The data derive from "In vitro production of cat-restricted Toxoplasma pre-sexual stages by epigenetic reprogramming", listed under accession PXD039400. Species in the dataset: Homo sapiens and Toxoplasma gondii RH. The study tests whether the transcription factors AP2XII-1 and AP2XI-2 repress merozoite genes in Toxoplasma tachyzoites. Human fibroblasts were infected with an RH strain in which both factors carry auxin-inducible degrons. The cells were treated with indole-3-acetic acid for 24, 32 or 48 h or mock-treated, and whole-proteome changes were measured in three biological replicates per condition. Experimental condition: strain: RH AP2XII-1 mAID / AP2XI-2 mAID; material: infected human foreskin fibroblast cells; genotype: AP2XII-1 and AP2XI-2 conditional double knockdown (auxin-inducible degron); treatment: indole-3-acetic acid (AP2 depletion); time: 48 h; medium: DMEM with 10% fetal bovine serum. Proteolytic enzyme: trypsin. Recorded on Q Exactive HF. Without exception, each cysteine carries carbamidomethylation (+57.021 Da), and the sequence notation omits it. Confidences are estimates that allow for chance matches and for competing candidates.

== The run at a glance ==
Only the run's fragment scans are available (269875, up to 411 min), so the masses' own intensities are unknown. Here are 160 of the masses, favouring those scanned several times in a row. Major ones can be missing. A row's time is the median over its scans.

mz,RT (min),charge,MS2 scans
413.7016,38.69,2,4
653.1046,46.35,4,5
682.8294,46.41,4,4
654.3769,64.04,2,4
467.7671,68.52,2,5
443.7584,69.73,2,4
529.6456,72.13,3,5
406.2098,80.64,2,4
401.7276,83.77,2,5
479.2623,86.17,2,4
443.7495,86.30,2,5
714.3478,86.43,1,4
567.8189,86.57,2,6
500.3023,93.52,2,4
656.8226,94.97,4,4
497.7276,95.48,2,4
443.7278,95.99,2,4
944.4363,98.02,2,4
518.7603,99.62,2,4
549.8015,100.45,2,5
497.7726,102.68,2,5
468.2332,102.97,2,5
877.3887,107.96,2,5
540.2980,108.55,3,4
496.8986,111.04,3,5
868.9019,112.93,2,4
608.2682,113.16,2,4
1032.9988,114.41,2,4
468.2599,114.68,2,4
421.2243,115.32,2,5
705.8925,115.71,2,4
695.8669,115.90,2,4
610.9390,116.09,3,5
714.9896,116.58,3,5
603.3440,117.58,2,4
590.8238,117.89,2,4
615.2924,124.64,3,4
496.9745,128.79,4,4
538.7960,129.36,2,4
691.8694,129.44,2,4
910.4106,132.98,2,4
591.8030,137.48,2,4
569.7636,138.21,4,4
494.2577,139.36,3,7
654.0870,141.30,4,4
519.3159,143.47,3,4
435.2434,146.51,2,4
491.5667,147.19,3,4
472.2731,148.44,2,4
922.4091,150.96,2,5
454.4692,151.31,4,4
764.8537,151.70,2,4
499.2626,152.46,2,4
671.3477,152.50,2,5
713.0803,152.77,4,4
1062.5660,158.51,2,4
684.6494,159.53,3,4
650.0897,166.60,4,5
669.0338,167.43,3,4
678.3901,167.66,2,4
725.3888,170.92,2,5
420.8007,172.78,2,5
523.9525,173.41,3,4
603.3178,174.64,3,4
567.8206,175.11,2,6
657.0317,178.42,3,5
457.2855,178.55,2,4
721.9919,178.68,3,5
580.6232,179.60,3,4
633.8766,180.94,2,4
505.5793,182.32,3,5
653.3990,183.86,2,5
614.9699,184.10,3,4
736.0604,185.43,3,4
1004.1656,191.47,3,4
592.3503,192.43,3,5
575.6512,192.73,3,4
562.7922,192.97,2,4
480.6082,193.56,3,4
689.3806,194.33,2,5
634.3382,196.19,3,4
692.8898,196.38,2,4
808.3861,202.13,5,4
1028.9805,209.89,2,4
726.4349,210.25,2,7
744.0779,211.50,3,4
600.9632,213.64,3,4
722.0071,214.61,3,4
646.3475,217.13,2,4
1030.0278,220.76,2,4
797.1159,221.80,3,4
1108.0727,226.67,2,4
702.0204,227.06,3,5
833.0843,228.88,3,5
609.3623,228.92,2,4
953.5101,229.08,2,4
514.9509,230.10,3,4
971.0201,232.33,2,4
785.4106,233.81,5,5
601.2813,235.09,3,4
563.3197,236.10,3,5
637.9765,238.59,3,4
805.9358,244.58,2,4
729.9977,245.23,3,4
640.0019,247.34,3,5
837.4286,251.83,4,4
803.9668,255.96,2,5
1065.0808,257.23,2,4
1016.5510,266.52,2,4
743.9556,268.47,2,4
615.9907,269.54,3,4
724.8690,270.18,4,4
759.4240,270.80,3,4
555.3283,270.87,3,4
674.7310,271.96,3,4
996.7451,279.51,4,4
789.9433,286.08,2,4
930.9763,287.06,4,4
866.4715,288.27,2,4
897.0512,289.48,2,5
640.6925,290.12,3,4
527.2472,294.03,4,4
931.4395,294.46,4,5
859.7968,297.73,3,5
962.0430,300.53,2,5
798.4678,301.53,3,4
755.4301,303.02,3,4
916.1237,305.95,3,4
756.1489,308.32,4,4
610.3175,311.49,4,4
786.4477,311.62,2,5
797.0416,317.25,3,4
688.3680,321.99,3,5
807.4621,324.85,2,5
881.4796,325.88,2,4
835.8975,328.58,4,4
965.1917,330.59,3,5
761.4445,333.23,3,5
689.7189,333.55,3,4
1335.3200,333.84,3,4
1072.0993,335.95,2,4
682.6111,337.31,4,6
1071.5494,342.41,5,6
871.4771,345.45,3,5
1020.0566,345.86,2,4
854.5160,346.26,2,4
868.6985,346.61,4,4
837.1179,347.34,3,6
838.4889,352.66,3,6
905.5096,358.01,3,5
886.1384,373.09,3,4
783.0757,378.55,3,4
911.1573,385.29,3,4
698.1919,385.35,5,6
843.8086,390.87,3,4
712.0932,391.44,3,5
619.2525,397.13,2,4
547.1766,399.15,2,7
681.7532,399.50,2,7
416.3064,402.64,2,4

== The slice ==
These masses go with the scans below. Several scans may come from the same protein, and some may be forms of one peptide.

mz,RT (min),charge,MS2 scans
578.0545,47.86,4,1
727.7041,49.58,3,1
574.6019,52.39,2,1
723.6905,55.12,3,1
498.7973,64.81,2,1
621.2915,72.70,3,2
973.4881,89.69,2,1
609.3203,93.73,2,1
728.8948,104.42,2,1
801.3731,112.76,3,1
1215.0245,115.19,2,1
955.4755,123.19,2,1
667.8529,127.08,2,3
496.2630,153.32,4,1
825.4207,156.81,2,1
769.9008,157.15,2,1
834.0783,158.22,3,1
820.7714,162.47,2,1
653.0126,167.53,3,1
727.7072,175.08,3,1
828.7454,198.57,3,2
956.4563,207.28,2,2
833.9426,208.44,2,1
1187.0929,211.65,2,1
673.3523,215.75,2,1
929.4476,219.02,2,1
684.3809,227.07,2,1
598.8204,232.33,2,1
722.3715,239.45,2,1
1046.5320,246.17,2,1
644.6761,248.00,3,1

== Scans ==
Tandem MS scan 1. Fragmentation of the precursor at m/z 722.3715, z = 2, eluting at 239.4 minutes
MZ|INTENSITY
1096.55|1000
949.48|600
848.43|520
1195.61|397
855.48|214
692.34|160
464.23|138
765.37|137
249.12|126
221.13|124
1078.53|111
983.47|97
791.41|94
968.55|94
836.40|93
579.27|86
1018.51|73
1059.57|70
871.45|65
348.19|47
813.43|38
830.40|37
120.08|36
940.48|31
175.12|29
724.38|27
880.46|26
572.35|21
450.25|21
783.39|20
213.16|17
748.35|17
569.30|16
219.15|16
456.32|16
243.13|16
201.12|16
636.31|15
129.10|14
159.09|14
Peaks accounted for:
m/z 120.08: Imm-F
m/z 175.12: y1
m/z 213.16: internal-VL
m/z 221.13: a2
m/z 249.12: b2
m/z 348.19: b3
m/z 464.23: y4
m/z 692.34: y6
m/z 791.41: y7
m/z 848.43: y8
m/z 949.48: y9
m/z 1078.53: y10-H2O
m/z 1096.55: y10
m/z 1195.61: y11
Leading candidate: TFVFTGVLDSMAR
Assignment confidence: near certain
Other contenders: none close
Source protein: Replication factor C subunit 1 (BN1205_062100, B9Q6N4, Toxoplasma gondii)

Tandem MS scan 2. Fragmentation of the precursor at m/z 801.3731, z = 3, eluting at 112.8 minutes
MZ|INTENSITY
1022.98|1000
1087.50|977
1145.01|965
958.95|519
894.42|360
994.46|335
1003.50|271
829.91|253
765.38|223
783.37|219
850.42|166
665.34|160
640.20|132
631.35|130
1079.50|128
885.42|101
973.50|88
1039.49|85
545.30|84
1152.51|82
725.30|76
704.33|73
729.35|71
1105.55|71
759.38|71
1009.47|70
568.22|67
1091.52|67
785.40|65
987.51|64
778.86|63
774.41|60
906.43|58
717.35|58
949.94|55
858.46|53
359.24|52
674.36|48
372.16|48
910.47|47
Peaks accounted for:
m/z 359.24: y3
m/z 545.30: y5
m/z 665.34: y12++
m/z 674.36: y6
m/z 765.38: y14++
m/z 829.91: y15++
m/z 858.46: y8
m/z 885.42: y16-H2O++
m/z 894.42: y16++
m/z 949.94: y17-H2O++
m/z 958.95: y17++
m/z 987.51: y9
m/z 994.46: y18++
m/z 1022.98: y19++
m/z 1087.50: y20++
m/z 1145.01: y21++
Leading candidate: IDEGAEEEAEARDEAIEADLAR
Assignment confidence: near certain
Other contenders: none close
Source protein: Putative adenylate cyclase (TGRH88_080580, A0A7J6K448, Toxoplasma gondii)

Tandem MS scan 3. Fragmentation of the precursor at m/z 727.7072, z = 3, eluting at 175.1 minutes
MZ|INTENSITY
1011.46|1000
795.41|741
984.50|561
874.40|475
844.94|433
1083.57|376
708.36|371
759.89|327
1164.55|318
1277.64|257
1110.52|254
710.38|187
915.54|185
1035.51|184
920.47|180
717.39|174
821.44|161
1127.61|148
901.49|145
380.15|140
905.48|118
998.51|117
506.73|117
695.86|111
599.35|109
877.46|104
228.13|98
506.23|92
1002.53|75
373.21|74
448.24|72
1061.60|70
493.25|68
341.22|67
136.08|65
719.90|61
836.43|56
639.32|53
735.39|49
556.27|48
Peaks accounted for:
m/z 136.08: Imm-Y
m/z 228.13: internal-VAG
m/z 341.22: internal-LVAG
m/z 380.15: b3
m/z 639.32: y12++
m/z 695.86: y13++
m/z 759.89: y15++
m/z 795.41: y16++
m/z 836.43: y17-NH3++
m/z 901.49: y18++
m/z 920.47: y9
m/z 1035.51: y10
m/z 1164.55: y11
m/z 1277.64: y12
Leading candidate: TDYLVAGALLEDGRDVTTGSK
Assignment confidence: very likely
Other contenders: none close
Source protein: Replication factor C subunit 1 (BN1205_062100, B9Q6N4, Toxoplasma gondii)

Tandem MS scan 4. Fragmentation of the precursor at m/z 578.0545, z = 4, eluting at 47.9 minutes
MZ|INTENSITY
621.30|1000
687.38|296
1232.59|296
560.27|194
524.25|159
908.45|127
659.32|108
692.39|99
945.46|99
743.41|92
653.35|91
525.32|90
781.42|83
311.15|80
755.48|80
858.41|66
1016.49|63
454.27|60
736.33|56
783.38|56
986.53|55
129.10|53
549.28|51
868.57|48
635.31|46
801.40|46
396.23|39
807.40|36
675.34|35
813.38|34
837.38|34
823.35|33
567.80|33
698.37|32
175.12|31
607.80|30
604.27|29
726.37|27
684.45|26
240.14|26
Peaks accounted for:
m/z 175.12: y1
m/z 240.14: b2-H2O
m/z 311.15: y5++
m/z 396.23: internal-PVAQ
m/z 454.27: b4
m/z 524.25: y4
m/z 604.27: y5-NH3
m/z 607.80: y11-H2O++
m/z 621.30: y5
m/z 653.35: b6
m/z 692.39: b13-H2O++
m/z 736.33: y6
m/z 781.42: b7
m/z 837.38: y7
m/z 1232.59: y11
Leading candidate: KEPVAQQPAKPVQATDPGYER
Assignment confidence: very likely
Other contenders: none close
Source protein: Replication factor C subunit 1 (BN1205_062100, B9Q6N4, Toxoplasma gondii)

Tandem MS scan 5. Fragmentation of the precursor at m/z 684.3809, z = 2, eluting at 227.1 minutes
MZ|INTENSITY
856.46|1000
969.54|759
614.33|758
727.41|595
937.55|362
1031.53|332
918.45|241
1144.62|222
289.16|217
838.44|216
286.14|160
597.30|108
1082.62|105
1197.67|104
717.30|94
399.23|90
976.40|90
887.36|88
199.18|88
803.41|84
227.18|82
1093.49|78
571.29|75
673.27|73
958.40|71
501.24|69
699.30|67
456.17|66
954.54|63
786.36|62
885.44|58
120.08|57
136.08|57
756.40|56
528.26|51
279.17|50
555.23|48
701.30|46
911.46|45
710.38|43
Peaks accounted for:
m/z 199.18: internal-LL-CO
m/z 227.18: internal-LL
m/z 286.14: b3
m/z 289.16: y2
m/z 399.23: b4
m/z 597.30: y5-NH3
m/z 614.33: y5
m/z 710.38: y6-NH3
m/z 727.41: y6
m/z 838.44: y7-H2O
m/z 856.46: y7
m/z 969.54: y8
m/z 1082.62: y9
Leading candidate: GLDLLELPIDNR
Assignment confidence: near certain
Other contenders: none close
Source protein: ABC transporter, putative (BN1205_066790, B9Q7V8, Toxoplasma gondii)

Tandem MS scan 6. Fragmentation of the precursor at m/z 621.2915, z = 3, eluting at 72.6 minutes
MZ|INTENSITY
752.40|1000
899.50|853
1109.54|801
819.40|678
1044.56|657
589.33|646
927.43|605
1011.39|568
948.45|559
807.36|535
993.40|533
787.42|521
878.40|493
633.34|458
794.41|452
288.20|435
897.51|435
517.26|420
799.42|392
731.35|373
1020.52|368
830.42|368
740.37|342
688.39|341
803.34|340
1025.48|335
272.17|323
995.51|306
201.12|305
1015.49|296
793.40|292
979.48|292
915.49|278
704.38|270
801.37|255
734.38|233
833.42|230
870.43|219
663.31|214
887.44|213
Peaks accounted for:
m/z 201.12: a2
m/z 288.20: y2
m/z 589.33: y5
m/z 734.38: y6-H2O
m/z 752.40: y6
m/z 993.40: b10-H2O
m/z 995.51: y9
m/z 1011.39: b10
m/z 1109.54: y11
Leading candidate: DLEEEHGGSGVYSVDLR
Assignment confidence: very likely
Other contenders: none close
Source protein: Nucleolar G-protein NOG1 (NOG1, Q68J50, Toxoplasma gondii)

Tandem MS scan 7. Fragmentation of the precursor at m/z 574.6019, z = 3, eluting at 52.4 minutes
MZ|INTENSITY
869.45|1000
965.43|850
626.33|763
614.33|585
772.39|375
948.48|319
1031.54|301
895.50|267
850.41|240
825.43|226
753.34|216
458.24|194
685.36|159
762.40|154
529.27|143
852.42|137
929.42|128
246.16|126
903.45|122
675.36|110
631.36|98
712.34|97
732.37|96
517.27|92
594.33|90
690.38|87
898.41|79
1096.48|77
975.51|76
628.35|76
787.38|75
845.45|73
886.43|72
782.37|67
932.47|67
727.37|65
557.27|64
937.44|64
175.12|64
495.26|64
Peaks accounted for:
m/z 175.12: y1
m/z 246.16: y2
m/z 458.24: y4
m/z 529.27: y5
m/z 626.33: y6
m/z 965.43: b12
m/z 1096.48: b13
Leading candidate: GPMGHVGGGTGGMPAPDAR
Assignment confidence: very likely
Other contenders: none close
Source protein: Uncharacterized protein (BN1205_023640, B6KJR0, Toxoplasma gondii)

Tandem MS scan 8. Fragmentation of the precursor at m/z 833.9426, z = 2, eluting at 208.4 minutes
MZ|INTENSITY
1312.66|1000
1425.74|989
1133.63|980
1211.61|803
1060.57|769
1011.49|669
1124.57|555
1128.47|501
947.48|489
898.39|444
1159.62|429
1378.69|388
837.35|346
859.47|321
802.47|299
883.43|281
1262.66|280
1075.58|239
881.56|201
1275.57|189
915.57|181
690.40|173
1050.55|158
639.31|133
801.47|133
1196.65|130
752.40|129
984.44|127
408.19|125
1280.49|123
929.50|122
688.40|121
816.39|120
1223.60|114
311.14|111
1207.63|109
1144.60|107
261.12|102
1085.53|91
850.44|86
Peaks accounted for:
m/z 639.31: y5
m/z 752.40: y6
m/z 883.43: y7
m/z 1011.49: y8
m/z 1124.57: y9
m/z 1211.61: y10
m/z 1262.66: b11
m/z 1312.66: y11
m/z 1425.74: y12
Leading candidate: QILTSLQMIAYETR
Assignment confidence: very likely
Other contenders: none close
Source protein: Replication factor C subunit 1 (BN1205_062100, B9Q6N4, Toxoplasma gondii)

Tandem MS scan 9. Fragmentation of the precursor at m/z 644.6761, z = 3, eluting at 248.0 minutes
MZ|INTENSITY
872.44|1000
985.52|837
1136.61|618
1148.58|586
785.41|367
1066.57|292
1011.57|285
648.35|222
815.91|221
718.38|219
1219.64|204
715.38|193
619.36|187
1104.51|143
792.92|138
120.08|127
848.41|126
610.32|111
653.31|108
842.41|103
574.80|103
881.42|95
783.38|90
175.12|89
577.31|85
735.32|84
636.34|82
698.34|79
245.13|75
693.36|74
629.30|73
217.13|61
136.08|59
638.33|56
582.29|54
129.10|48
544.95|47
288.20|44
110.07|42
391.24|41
Peaks accounted for:
m/z 110.07: Imm-H
m/z 136.08: Imm-Y
m/z 175.12: y1
m/z 288.20: y2
m/z 574.80: y9++
m/z 610.32: y10++
m/z 648.35: y5
m/z 785.41: y6
m/z 815.91: y14-H2O++
m/z 872.44: y7
m/z 985.52: y8
m/z 1148.58: y9
m/z 1219.64: y10
Leading candidate: LGLQETAAYLSHCLSIR
Assignment confidence: near certain
Other contenders: none close
Source protein: Putative adenylate cyclase (TGRH88_080580, A0A7J6K448, Toxoplasma gondii)

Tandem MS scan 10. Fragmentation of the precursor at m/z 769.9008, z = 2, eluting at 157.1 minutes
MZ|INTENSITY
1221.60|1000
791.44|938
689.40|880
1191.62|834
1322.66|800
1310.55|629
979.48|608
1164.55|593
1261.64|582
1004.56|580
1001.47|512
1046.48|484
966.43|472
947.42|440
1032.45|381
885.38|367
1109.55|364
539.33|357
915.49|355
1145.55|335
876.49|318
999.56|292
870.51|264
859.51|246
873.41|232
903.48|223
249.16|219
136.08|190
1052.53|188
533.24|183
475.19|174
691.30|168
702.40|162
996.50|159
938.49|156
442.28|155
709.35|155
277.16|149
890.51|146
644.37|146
Peaks accounted for:
m/z 533.24: b5
m/z 644.37: y5
m/z 791.44: y6
m/z 890.51: y7
m/z 1004.56: y8
m/z 1221.60: y10
m/z 1322.66: y11
Leading candidate: LTTGCNVFLNELR as its M+2 isotope
Assignment confidence: near certain
Other contenders: none close
Source protein: Putative adenylate cyclase (TGRH88_080580, A0A7J6K448, Toxoplasma gondii)

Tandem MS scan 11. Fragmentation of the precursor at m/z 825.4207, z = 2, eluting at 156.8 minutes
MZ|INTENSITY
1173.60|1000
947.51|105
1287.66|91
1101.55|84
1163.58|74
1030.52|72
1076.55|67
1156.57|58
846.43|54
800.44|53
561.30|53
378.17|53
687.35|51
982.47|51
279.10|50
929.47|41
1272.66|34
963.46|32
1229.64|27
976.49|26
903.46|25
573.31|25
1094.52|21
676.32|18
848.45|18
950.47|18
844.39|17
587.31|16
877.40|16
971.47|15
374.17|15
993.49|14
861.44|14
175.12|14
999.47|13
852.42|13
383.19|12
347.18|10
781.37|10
Peaks accounted for:
m/z 175.12: y1
m/z 279.10: b2
m/z 374.17: internal-PEF
m/z 378.17: b3
m/z 573.31: y5
m/z 587.31: y10++
m/z 687.35: y6
m/z 800.44: y7
m/z 947.51: y8
m/z 1076.55: y9
m/z 1173.60: y10
Leading candidate: YDVVPEFLNGQNVR
Assignment confidence: near certain
Other contenders: none close
Source protein: Nucleolar G-protein NOG1 (NOG1, Q68J50, Toxoplasma gondii)

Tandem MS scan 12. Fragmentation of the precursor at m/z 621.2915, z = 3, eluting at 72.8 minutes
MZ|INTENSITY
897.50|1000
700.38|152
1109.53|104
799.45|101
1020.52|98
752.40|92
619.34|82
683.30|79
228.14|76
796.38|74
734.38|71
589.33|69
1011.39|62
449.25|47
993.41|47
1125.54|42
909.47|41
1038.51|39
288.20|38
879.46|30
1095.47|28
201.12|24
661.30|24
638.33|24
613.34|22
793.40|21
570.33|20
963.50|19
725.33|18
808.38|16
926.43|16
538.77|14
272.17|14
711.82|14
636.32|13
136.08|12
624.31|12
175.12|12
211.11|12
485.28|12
Same precursor as scan 6 and at about the same time. Recurring here: that scan's b10, y2, y5 and y6.
Peaks accounted for:
m/z 136.08: Imm-Y
m/z 175.12: y1
m/z 201.12: a2
m/z 211.11: b2-H2O
m/z 288.20: y2
m/z 589.33: y5
m/z 734.38: y6-H2O
m/z 752.40: y6
m/z 808.38: y15-H2O++
m/z 993.41: b10-H2O
m/z 1011.39: b10
Leading candidate: DLEEEHGGSGVYSVDLR
Assignment confidence: very likely
Other contenders: none close
Source protein: Nucleolar G-protein NOG1 (NOG1, Q68J50, Toxoplasma gondii)

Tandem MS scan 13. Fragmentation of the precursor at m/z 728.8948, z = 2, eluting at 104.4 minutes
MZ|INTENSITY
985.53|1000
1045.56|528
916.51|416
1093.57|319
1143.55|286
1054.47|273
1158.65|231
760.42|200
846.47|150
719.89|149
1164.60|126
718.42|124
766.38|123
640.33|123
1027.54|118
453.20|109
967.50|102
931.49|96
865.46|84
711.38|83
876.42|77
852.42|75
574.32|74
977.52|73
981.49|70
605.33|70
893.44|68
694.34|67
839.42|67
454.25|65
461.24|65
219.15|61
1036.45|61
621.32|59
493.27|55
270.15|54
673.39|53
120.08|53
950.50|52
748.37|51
Peaks accounted for:
m/z 120.08: Imm-F
m/z 454.25: b4-H2O
m/z 461.24: y4
m/z 493.27: y9++
m/z 574.32: y5
m/z 640.33: internal-PQSVLD
m/z 673.39: y6
m/z 719.89: parent-H2O++
m/z 760.42: y7
m/z 766.38: b7-H2O
m/z 865.46: b8-H2O
m/z 985.53: y9
m/z 1093.57: b10-H2O
m/z 1164.60: b11-H2O
Leading candidate: QPFVPQSVLDAQK
Assignment confidence: very likely
Other contenders: none close
Source protein: Nucleolar G-protein NOG1 (NOG1, Q68J50, Toxoplasma gondii)

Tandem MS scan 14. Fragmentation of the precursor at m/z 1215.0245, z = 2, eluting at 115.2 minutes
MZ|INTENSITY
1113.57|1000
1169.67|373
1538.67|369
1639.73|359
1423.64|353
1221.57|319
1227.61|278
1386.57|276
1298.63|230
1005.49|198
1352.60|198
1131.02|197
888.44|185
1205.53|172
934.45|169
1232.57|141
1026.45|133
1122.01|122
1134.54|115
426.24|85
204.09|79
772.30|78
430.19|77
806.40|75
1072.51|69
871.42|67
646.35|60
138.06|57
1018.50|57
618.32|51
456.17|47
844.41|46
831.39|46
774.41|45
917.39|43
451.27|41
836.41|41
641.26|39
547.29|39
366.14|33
Peaks accounted for:
m/z 456.17: b5-NH3
m/z 547.29: y5
m/z 618.32: y6
m/z 641.26: b7-NH3
m/z 772.30: b8-NH3
m/z 806.40: y8
m/z 934.45: y9
m/z 1005.49: y10
m/z 1134.54: y11
m/z 1205.53: parent-H2O++
m/z 1221.57: y12
m/z 1352.60: y13
m/z 1423.64: y14
m/z 1538.67: y15
m/z 1639.73: y16
Leading candidate: QTGGEANMTDAMSEAQSTAASVDR as its M+1 isotope
Assignment confidence: very likely
Other contenders: none close
Source protein: Nucleolar G-protein NOG1 (NOG1, Q68J50, Toxoplasma gondii)

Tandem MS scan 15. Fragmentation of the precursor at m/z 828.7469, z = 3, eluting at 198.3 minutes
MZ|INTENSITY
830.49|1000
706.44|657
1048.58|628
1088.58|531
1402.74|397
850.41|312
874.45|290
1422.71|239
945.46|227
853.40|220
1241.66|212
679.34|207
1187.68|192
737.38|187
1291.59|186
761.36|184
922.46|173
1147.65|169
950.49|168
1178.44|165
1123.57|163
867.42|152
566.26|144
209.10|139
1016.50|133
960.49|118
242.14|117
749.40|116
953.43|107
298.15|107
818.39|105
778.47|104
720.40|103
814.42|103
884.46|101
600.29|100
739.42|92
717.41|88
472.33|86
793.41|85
Peaks accounted for:
m/z 209.10: b2
m/z 566.26: b5
m/z 679.34: b6
m/z 737.38: y6
m/z 850.41: b8
m/z 874.45: y7
m/z 1088.58: y9
m/z 1241.66: y11-NH3
m/z 1402.74: y13
Leading candidate: AHIEDIGNMTSGGLTLHSFLDQK
Assignment confidence: very likely
Other contenders: none close
Source protein: Replication factor C subunit 1 (BN1205_062100, B9Q6N4, Toxoplasma gondii)

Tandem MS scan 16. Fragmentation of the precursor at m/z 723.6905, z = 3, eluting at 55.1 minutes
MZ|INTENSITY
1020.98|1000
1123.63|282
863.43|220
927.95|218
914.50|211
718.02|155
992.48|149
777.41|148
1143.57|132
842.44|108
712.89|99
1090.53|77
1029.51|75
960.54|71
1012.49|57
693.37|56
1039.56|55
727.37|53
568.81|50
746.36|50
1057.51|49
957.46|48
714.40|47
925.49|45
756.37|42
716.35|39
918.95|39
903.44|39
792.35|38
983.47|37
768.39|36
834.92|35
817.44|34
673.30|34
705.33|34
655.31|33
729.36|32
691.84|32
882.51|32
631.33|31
Peaks accounted for:
m/z 712.89: y13++
m/z 718.02: parent-NH3+++
m/z 777.41: y14++
m/z 792.35: b15++
m/z 834.92: y15++
m/z 863.43: y16++
m/z 882.51: y9
m/z 918.95: y17-H2O++
m/z 927.95: y17++
m/z 983.47: y18-H2O++
m/z 992.48: y18++
m/z 1020.98: y19++
Leading candidate: KGEEGDEEREQGPAALGQIR
Assignment confidence: very likely
Other contenders: none close
Source protein: Nucleolar G-protein NOG1 (NOG1, Q68J50, Toxoplasma gondii)

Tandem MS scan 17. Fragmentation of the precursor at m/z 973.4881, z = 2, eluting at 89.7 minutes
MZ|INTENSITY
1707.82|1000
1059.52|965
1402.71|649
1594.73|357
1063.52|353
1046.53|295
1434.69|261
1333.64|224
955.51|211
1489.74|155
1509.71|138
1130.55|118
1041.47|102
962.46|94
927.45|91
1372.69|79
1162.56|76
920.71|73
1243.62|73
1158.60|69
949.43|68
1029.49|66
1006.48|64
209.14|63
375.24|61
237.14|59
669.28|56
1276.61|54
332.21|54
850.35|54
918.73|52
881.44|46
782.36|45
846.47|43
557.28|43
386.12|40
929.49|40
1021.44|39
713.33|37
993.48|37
Peaks accounted for:
m/z 557.28: y5-H2O
m/z 962.46: y10
m/z 1059.52: y11
m/z 1158.60: y12
m/z 1402.71: y14
m/z 1489.74: y15
Leading candidate: AGNTLSPFVPGAGTTASQNR
Assignment confidence: very likely
Other contenders: none close
Source protein: Putative adenylate cyclase (TGRH88_080580, A0A7J6K448, Toxoplasma gondii)

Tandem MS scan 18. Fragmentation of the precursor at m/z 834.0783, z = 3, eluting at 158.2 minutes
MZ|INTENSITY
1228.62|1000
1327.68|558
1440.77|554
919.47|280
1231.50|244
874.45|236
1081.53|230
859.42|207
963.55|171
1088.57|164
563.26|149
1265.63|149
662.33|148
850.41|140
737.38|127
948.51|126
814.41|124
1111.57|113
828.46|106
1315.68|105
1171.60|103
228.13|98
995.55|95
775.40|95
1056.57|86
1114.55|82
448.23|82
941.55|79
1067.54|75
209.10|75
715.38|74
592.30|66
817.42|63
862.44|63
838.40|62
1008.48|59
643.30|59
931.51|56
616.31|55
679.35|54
Compared with scan 15, the neutral mass is about 15.99 Da heavier. The peaks in common include scan 15's b2, b6, b8, y6, y7 and y9.
Peaks accounted for:
m/z 209.10: b2
m/z 679.35: b6
m/z 737.38: y6
m/z 850.41: b8
m/z 874.45: y7
m/z 1081.53: y20-NH3++
m/z 1088.57: y9
m/z 1315.68: y12
Leading candidate: AHIEDIGNM(ox)TSGGLTLHSFLDQK
Assignment confidence: very likely
Other contenders: none close
Source protein: Replication factor C subunit 1 (BN1205_062100, B9Q6N4, Toxoplasma gondii)

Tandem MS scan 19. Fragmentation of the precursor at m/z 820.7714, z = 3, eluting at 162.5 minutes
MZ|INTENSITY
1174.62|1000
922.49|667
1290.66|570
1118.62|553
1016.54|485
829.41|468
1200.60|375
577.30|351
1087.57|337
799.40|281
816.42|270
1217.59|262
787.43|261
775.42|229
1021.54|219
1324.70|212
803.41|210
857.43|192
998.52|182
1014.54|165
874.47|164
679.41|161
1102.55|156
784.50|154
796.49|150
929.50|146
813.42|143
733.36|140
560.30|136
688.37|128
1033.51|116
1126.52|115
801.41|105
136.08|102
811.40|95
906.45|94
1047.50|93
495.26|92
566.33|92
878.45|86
Peaks accounted for:
m/z 560.30: y5
m/z 566.33: b6-H2O
m/z 679.41: b7-H2O
m/z 688.37: y6
m/z 796.49: b8
m/z 799.40: y7-NH3
m/z 816.42: y7
m/z 929.50: y8
m/z 998.52: y9-H2O
m/z 1016.54: y9
m/z 1087.57: y10
m/z 1174.62: y11
Leading candidate: QLATGLIVGGTSSTSASLQQQLDGK
Assignment confidence: very likely
Other contenders: none close
Source protein: Nucleolar G-protein NOG1 (NOG1, Q68J50, Toxoplasma gondii)

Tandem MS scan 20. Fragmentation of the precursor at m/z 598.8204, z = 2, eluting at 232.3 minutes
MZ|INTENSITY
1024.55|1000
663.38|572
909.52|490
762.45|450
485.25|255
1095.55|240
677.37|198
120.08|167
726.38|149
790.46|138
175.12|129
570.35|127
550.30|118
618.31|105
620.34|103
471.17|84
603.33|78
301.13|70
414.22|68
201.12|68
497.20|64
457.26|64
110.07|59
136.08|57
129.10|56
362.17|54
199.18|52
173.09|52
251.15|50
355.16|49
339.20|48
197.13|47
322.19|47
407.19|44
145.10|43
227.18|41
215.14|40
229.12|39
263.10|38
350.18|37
Peaks accounted for:
m/z 120.08: Imm-F
m/z 145.10: a2
m/z 173.09: b2
m/z 175.12: y1
m/z 201.12: internal-DL-CO
m/z 229.12: internal-DL
m/z 263.10: internal-DF
m/z 362.17: internal-DFV
m/z 550.30: y4
m/z 663.38: y5
m/z 762.45: y6
m/z 909.52: y7
m/z 1024.55: y8
Leading candidate: TADFVLFDLR
Assignment confidence: near certain
Other contenders: none close
Source protein: WD domain, G-beta repeat-containing protein (BN1205_094490, B6KAA9, Toxoplasma gondii)

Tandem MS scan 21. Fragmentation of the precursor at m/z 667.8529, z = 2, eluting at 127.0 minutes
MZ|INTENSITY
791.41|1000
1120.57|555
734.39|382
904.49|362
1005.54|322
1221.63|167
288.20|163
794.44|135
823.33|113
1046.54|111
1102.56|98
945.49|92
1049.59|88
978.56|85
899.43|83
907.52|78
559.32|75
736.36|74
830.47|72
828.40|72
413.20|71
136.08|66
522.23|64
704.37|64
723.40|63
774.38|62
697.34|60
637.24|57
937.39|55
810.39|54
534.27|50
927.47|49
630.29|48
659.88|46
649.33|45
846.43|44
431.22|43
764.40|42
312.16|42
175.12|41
Peaks accounted for:
m/z 175.12: y1
m/z 288.20: y2
m/z 312.16: b3-H2O
m/z 413.20: b4-H2O
m/z 431.22: b4
m/z 734.39: y6
m/z 774.38: y7-NH3
m/z 791.41: y7
m/z 904.49: y8
m/z 1005.54: y9
m/z 1102.56: y10-H2O
m/z 1120.57: y10
Leading candidate: LTDTLGPSFDIR
Assignment confidence: near certain
Other contenders: none close
Source protein: Putative adenylate cyclase (TGRH88_080580, A0A7J6K448, Toxoplasma gondii)

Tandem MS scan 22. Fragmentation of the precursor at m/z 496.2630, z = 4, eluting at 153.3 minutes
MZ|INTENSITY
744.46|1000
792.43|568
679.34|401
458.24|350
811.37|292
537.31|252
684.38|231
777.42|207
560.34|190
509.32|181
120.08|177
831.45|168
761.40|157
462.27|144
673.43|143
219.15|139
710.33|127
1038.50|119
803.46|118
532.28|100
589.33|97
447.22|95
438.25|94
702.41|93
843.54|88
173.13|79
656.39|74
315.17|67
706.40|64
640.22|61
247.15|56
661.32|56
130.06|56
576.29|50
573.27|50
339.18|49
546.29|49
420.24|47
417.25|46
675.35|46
Peaks accounted for:
m/z 120.08: Imm-F
m/z 420.24: b4-H2O
m/z 438.25: b4
m/z 458.24: y4
m/z 509.32: a5
m/z 537.31: b5
m/z 573.27: y5
m/z 576.29: y10++
m/z 656.39: a6
m/z 684.38: b6
m/z 710.33: y6
m/z 803.46: a7
m/z 811.37: y7
m/z 831.45: b7
m/z 1038.50: y9
Leading candidate: RPPSVFFINITHDPEGR
Assignment confidence: near certain
Other contenders: none close
Source protein: Uncharacterized protein (BN1205_023640, B6KJR0, Toxoplasma gondii)
Probable second peptide in the scan: SLLFDELR, 2+, precursor 496.78. Ions: y3 417.25, y4 532.28, y5 679.34, y6 792.43

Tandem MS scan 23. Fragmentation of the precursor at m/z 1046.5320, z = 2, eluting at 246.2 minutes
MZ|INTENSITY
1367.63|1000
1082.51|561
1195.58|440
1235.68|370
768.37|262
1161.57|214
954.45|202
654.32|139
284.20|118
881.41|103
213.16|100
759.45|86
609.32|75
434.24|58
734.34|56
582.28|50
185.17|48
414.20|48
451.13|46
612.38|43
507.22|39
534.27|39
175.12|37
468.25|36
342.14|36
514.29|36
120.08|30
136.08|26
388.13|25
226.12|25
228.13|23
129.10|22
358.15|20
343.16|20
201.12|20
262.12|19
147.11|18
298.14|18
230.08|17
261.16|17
Peaks accounted for:
m/z 129.10: y1-H2O
m/z 136.08: Imm-Y
m/z 147.11: y1
m/z 185.17: a2
m/z 213.16: b2
m/z 228.13: internal-LN
m/z 230.08: internal-ND
m/z 284.20: b3
m/z 343.16: internal-LND
m/z 358.15: internal-WNG
m/z 414.20: internal-ALND
m/z 434.24: y3
m/z 609.32: b6-NH3
m/z 654.32: y5
m/z 768.37: y6
m/z 954.45: y7
m/z 1082.51: y9
m/z 1195.58: y10
m/z 1367.63: y12
Leading candidate: LVALNDVGDLGAWNGYTWK
Assignment confidence: near certain
Other contenders: none close
Source protein: Uncharacterized protein (BN1205_023640, B6KJR0, Toxoplasma gondii)

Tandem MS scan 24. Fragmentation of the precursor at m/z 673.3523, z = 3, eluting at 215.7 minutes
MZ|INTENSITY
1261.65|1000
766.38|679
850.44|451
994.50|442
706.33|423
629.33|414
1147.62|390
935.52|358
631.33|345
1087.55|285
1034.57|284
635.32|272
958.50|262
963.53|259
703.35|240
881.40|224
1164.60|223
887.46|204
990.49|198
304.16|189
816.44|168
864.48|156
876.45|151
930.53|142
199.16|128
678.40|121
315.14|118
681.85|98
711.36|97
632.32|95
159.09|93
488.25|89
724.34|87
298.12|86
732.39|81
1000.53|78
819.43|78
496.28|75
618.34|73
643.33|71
Peaks accounted for:
m/z 159.09: Imm-W
m/z 298.12: b2-NH3
m/z 304.16: y2
m/z 315.14: b2
m/z 496.28: internal-PGILD
m/z 629.33: y5
m/z 631.33: y11++
m/z 681.85: y12++
m/z 766.38: y6
m/z 881.40: y7
m/z 994.50: y8
m/z 1164.60: y10
m/z 1261.65: y11
Leading candidate: WQIIDTPGILDHPLDER
Assignment confidence: near certain
Other contenders: none close
Source protein: Nucleolar G-protein NOG1 (NOG1, Q68J50, Toxoplasma gondii)
Probable second peptide in the scan: VVLDKLDFPNGLAFTPDR, 3+, precursor 673.03. Ions: y4 488.25, y5 635.32, y8 876.45, b8 930.53, y9 990.49, y10 1087.55

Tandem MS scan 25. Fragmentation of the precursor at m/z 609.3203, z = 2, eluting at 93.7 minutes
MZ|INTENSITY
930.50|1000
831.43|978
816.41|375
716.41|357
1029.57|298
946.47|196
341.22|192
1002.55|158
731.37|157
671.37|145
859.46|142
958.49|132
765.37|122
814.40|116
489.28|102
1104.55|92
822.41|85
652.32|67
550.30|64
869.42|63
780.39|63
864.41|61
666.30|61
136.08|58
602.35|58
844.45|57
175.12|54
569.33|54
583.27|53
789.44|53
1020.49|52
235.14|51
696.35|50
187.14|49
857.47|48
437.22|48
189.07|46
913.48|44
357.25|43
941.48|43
Peaks accounted for:
m/z 175.12: y1
m/z 189.07: b2
m/z 489.28: y4
m/z 716.41: y6
m/z 814.40: y7-NH3
m/z 831.43: y7
m/z 913.48: y8-NH3
m/z 930.50: y8
m/z 1029.57: y9
Leading candidate: GMVVDNLNSLR
Assignment confidence: near certain
Other contenders: none close
Source protein: Replication factor C subunit 1 (BN1205_062100, B9Q6N4, Toxoplasma gondii)

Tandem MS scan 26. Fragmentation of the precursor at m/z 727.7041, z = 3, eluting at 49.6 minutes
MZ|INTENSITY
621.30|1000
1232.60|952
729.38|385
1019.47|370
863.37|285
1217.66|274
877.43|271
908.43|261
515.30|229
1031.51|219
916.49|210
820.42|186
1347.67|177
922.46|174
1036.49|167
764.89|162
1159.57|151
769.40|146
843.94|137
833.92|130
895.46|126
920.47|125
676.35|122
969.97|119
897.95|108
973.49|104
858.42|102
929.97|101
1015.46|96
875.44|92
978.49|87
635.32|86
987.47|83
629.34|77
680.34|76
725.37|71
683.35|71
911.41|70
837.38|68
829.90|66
Against scan 4, the neutral mass is about 128.10 Da lighter. Shared peaks include scan 4's y5, y7 and y11.
Peaks accounted for:
m/z 621.30: y5
m/z 635.32: b6-H2O
m/z 764.89: y14++
m/z 820.42: b16-H2O++
m/z 837.38: y7
m/z 908.43: y8
m/z 1036.49: y9
m/z 1232.60: y11
Leading candidate: EPVAQQPAKPVQATDPGYER
Assignment confidence: very likely
Other contenders: none close
Source protein: Replication factor C subunit 1 (BN1205_062100, B9Q6N4, Toxoplasma gondii)

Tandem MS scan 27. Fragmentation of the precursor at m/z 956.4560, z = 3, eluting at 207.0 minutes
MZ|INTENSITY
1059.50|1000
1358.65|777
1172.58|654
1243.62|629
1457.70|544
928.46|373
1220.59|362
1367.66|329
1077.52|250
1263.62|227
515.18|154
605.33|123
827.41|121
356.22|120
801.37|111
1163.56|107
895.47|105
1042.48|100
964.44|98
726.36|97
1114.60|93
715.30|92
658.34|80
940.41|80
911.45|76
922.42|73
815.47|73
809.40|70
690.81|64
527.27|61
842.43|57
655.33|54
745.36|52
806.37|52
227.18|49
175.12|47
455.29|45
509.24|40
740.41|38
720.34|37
Peaks accounted for:
m/z 175.12: y1
m/z 655.33: b8
m/z 726.36: b9
m/z 928.46: y19++
Leading candidate: GPAGAPFGAPMGPGGPMGPPRGPGPQM(ox)GPPR as its M+1 isotope
Assignment confidence: long shot
Other contenders: GPAGAPFGAPMGPGGPM(ox)GPPRGPGPQMGPPR as its M+1 isotope (long shot)
Source protein: Uncharacterized protein (BN1205_023640, B6KJR0, Toxoplasma gondii), if the peptide is right

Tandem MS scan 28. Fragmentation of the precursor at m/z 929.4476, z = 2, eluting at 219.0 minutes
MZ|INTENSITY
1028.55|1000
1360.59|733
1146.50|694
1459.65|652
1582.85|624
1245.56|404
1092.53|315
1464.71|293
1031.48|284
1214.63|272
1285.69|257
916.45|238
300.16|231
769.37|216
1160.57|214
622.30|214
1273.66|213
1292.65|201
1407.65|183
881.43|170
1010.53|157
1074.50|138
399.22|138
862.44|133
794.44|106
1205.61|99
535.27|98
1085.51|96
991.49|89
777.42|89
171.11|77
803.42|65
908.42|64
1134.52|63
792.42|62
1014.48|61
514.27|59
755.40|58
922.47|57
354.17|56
Peaks accounted for:
m/z 171.11: b2
m/z 300.16: b3
m/z 399.22: b4
m/z 535.27: y5
m/z 622.30: y6
m/z 769.37: y7
m/z 916.45: y8
m/z 1146.50: y10
m/z 1245.56: y11
m/z 1360.59: y12
m/z 1459.65: y13
Leading candidate: AVEVVDVDDFFSSSVDK
Assignment confidence: near certain
Other contenders: none close
Source protein: Replication factor C subunit 1 (BN1205_062100, B9Q6N4, Toxoplasma gondii)

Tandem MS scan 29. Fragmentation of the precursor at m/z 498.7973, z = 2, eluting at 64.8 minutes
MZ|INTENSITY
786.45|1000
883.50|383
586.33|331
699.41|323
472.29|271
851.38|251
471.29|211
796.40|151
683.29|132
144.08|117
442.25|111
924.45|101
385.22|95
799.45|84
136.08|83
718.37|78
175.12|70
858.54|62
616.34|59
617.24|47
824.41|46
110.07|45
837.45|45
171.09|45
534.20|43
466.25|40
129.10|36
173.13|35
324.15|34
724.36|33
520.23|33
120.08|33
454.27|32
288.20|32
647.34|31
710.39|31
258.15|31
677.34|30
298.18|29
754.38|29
Peaks accounted for:
m/z 175.12: y1
m/z 298.18: b3
m/z 385.22: y7-NH3++
m/z 442.25: y8++
m/z 472.29: y4
m/z 586.33: y5
m/z 699.41: y6
m/z 786.45: y7
m/z 883.50: y8
Leading candidate: LPSINPVTR
Assignment confidence: near certain
Other contenders: none close
Source protein: Nucleolar G-protein NOG1 (NOG1, Q68J50, Toxoplasma gondii)

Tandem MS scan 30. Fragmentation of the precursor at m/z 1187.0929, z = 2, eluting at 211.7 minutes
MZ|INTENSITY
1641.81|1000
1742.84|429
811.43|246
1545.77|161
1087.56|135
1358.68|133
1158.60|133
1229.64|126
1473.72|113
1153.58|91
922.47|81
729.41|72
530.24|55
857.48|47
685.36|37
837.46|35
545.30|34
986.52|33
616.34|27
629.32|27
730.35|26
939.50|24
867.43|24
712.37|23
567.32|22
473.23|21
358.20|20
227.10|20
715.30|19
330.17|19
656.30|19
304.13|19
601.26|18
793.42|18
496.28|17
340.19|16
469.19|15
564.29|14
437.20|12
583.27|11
Peaks accounted for:
m/z 304.13: b3-H2O
m/z 496.28: y4
m/z 564.29: internal-PFAFT
m/z 567.32: y5
m/z 793.42: y7-H2O
m/z 811.43: y7
m/z 922.47: y8-NH3
m/z 939.50: y8
m/z 1153.58: y10
m/z 1641.81: b16-H2O
Leading candidate: SSFINSVSNANVDVQPFAFTTK
Assignment confidence: toss-up
Other contenders: none close
Source protein: Nucleolar G-protein NOG1 (NOG1, Q68J50, Toxoplasma gondii), if the peptide is right

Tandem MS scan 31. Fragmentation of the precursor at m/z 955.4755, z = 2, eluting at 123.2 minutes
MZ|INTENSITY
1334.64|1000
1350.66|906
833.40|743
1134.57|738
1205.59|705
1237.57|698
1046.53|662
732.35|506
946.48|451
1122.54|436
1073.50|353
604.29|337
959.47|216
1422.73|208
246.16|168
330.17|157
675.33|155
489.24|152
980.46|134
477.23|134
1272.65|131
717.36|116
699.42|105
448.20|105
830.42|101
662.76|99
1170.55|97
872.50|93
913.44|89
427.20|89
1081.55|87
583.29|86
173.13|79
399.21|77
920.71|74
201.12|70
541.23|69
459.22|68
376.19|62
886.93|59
Peaks accounted for:
m/z 173.13: a2
m/z 201.12: b2
m/z 330.17: b3
m/z 376.19: internal-VEF
m/z 448.20: y4
m/z 459.22: b4-H2O
m/z 477.23: b4
m/z 604.29: y6
m/z 675.33: y7
m/z 717.36: y15++
m/z 732.35: y8
m/z 833.40: y9
m/z 946.48: y10
m/z 1134.57: y12
m/z 1205.59: y13
m/z 1334.64: y14
Leading candidate: TVEFVEASTLTGAGVDDAK
Assignment confidence: near certain
Other contenders: none close
Source protein: Nucleolar G-protein NOG1 (NOG1, Q68J50, Toxoplasma gondii)

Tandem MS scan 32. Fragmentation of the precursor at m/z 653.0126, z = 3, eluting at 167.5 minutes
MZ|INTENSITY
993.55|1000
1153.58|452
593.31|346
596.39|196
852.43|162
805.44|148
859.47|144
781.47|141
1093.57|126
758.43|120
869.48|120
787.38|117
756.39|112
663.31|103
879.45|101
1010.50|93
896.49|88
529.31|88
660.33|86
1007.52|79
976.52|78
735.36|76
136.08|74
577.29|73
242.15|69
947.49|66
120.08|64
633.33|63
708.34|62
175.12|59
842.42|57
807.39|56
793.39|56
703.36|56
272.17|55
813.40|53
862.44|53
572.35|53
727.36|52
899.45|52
Peaks accounted for:
m/z 120.08: Imm-F
m/z 633.33: y5
m/z 727.36: b13++
Leading candidate: EHPVQVFMPTGVMINQK as its M+2 isotope
Assignment confidence: long shot
Other contenders: none close
Source protein: Putative adenylate cyclase (TGRH88_080580, A0A7J6K448, Toxoplasma gondii), if the peptide is right

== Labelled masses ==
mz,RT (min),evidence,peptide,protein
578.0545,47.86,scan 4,KEPVAQQPAKPVQATDPGYER,Replication factor C subunit 1 (B9Q6N4)
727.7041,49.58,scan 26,EPVAQQPAKPVQATDPGYER,Replication factor C subunit 1 (B9Q6N4)
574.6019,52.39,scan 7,GPMGHVGGGTGGMPAPDAR,Uncharacterized protein (B6KJR0)
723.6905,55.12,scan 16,KGEEGDEEREQGPAALGQIR,NOG1
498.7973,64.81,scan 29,LPSINPVTR,NOG1
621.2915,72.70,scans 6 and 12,DLEEEHGGSGVYSVDLR,NOG1
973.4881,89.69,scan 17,AGNTLSPFVPGAGTTASQNR,Putative adenylate cyclase (A0A7J6K448)
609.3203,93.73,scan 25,GMVVDNLNSLR,Replication factor C subunit 1 (B9Q6N4)
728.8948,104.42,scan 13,QPFVPQSVLDAQK,NOG1
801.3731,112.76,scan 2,IDEGAEEEAEARDEAIEADLAR,Putative adenylate cyclase (A0A7J6K448)
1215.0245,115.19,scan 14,QTGGEANMTDAMSEAQSTAASVDR as its M+1 isotope,NOG1
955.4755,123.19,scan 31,TVEFVEASTLTGAGVDDAK,NOG1
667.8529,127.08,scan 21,LTDTLGPSFDIR,Putative adenylate cyclase (A0A7J6K448)
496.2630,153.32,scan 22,RPPSVFFINITHDPEGR,Uncharacterized protein (B6KJR0)
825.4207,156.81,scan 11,YDVVPEFLNGQNVR,NOG1
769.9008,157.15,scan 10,LTTGCNVFLNELR as its M+2 isotope,Putative adenylate cyclase (A0A7J6K448)
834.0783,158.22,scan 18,AHIEDIGNM(ox)TSGGLTLHSFLDQK,Replication factor C subunit 1 (B9Q6N4)
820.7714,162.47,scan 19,QLATGLIVGGTSSTSASLQQQLDGK,NOG1
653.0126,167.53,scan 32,EHPVQVFMPTGVMINQK as its M+2 isotope (only a guess),"Putative adenylate cyclase (A0A7J6K448), if the peptide is right"
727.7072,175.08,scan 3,TDYLVAGALLEDGRDVTTGSK,Replication factor C subunit 1 (B9Q6N4)
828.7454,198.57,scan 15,AHIEDIGNMTSGGLTLHSFLDQK,Replication factor C subunit 1 (B9Q6N4)
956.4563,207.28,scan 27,GPAGAPFGAPMGPGGPMGPPRGPGPQM(ox)GPPR as its M+1 isotope (only a guess),"Uncharacterized protein (B6KJR0), if the peptide is right"
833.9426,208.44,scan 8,QILTSLQMIAYETR,Replication factor C subunit 1 (B9Q6N4)
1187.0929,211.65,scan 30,SSFINSVSNANVDVQPFAFTTK (uncertain),"NOG1, if the peptide is right"
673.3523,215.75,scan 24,WQIIDTPGILDHPLDER,NOG1
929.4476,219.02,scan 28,AVEVVDVDDFFSSSVDK,Replication factor C subunit 1 (B9Q6N4)
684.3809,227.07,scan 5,GLDLLELPIDNR,"ABC transporter, putative (B9Q7V8)"
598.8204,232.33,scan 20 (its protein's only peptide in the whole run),TADFVLFDLR,"WD domain, G-beta repeat-containing protein (B6KAA9) (rests on one peptide)"
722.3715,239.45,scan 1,TFVFTGVLDSMAR,Replication factor C subunit 1 (B9Q6N4)
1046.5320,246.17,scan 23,LVALNDVGDLGAWNGYTWK,Uncharacterized protein (B6KJR0)
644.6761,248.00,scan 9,LGLQETAAYLSHCLSIR,Putative adenylate cyclase (A0A7J6K448)

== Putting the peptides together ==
- Scans 1, 3, 4, 8, 15, 18, 25, 26 and 28: 8 peptides of Replication factor C subunit 1 (BN1205_062100, B9Q6N4, Toxoplasma gondii). These scans cover residues 65-85, 190-206, 471-483, 505-525, 710-732, 847-860 and 1119-1129 of its 1260 residues.
- Scans 2, 9, 10, 17 and 21: 5 peptides of Putative adenylate cyclase (TGRH88_080580, A0A7J6K448, Toxoplasma gondii). These scans cover residues 105-116, 429-441, 1067-1083, 1646-1665 and 1886-1907 of its 2040 residues. Scan 32 may belong here too.
- Scans 6, 11, 12, 13, 14, 16, 19, 24, 29 and 31: 9 peptides of Nucleolar G-protein NOG1 (NOG1, Q68J50, Toxoplasma gondii). These scans cover residues 164-172, 220-236, 318-336, 352-376, 387-399, 420-436, 448-461, 554-577 and 647-666 of its 719 residues. Scan 30 may belong here too.
- Scans 7, 22 and 23: 3 peptides of Uncharacterized protein (BN1205_023640, B6KJR0, Toxoplasma gondii). These scans cover residues 148-166, 218-236 and 239-255 of its 446 residues. Scan 27 may belong here too.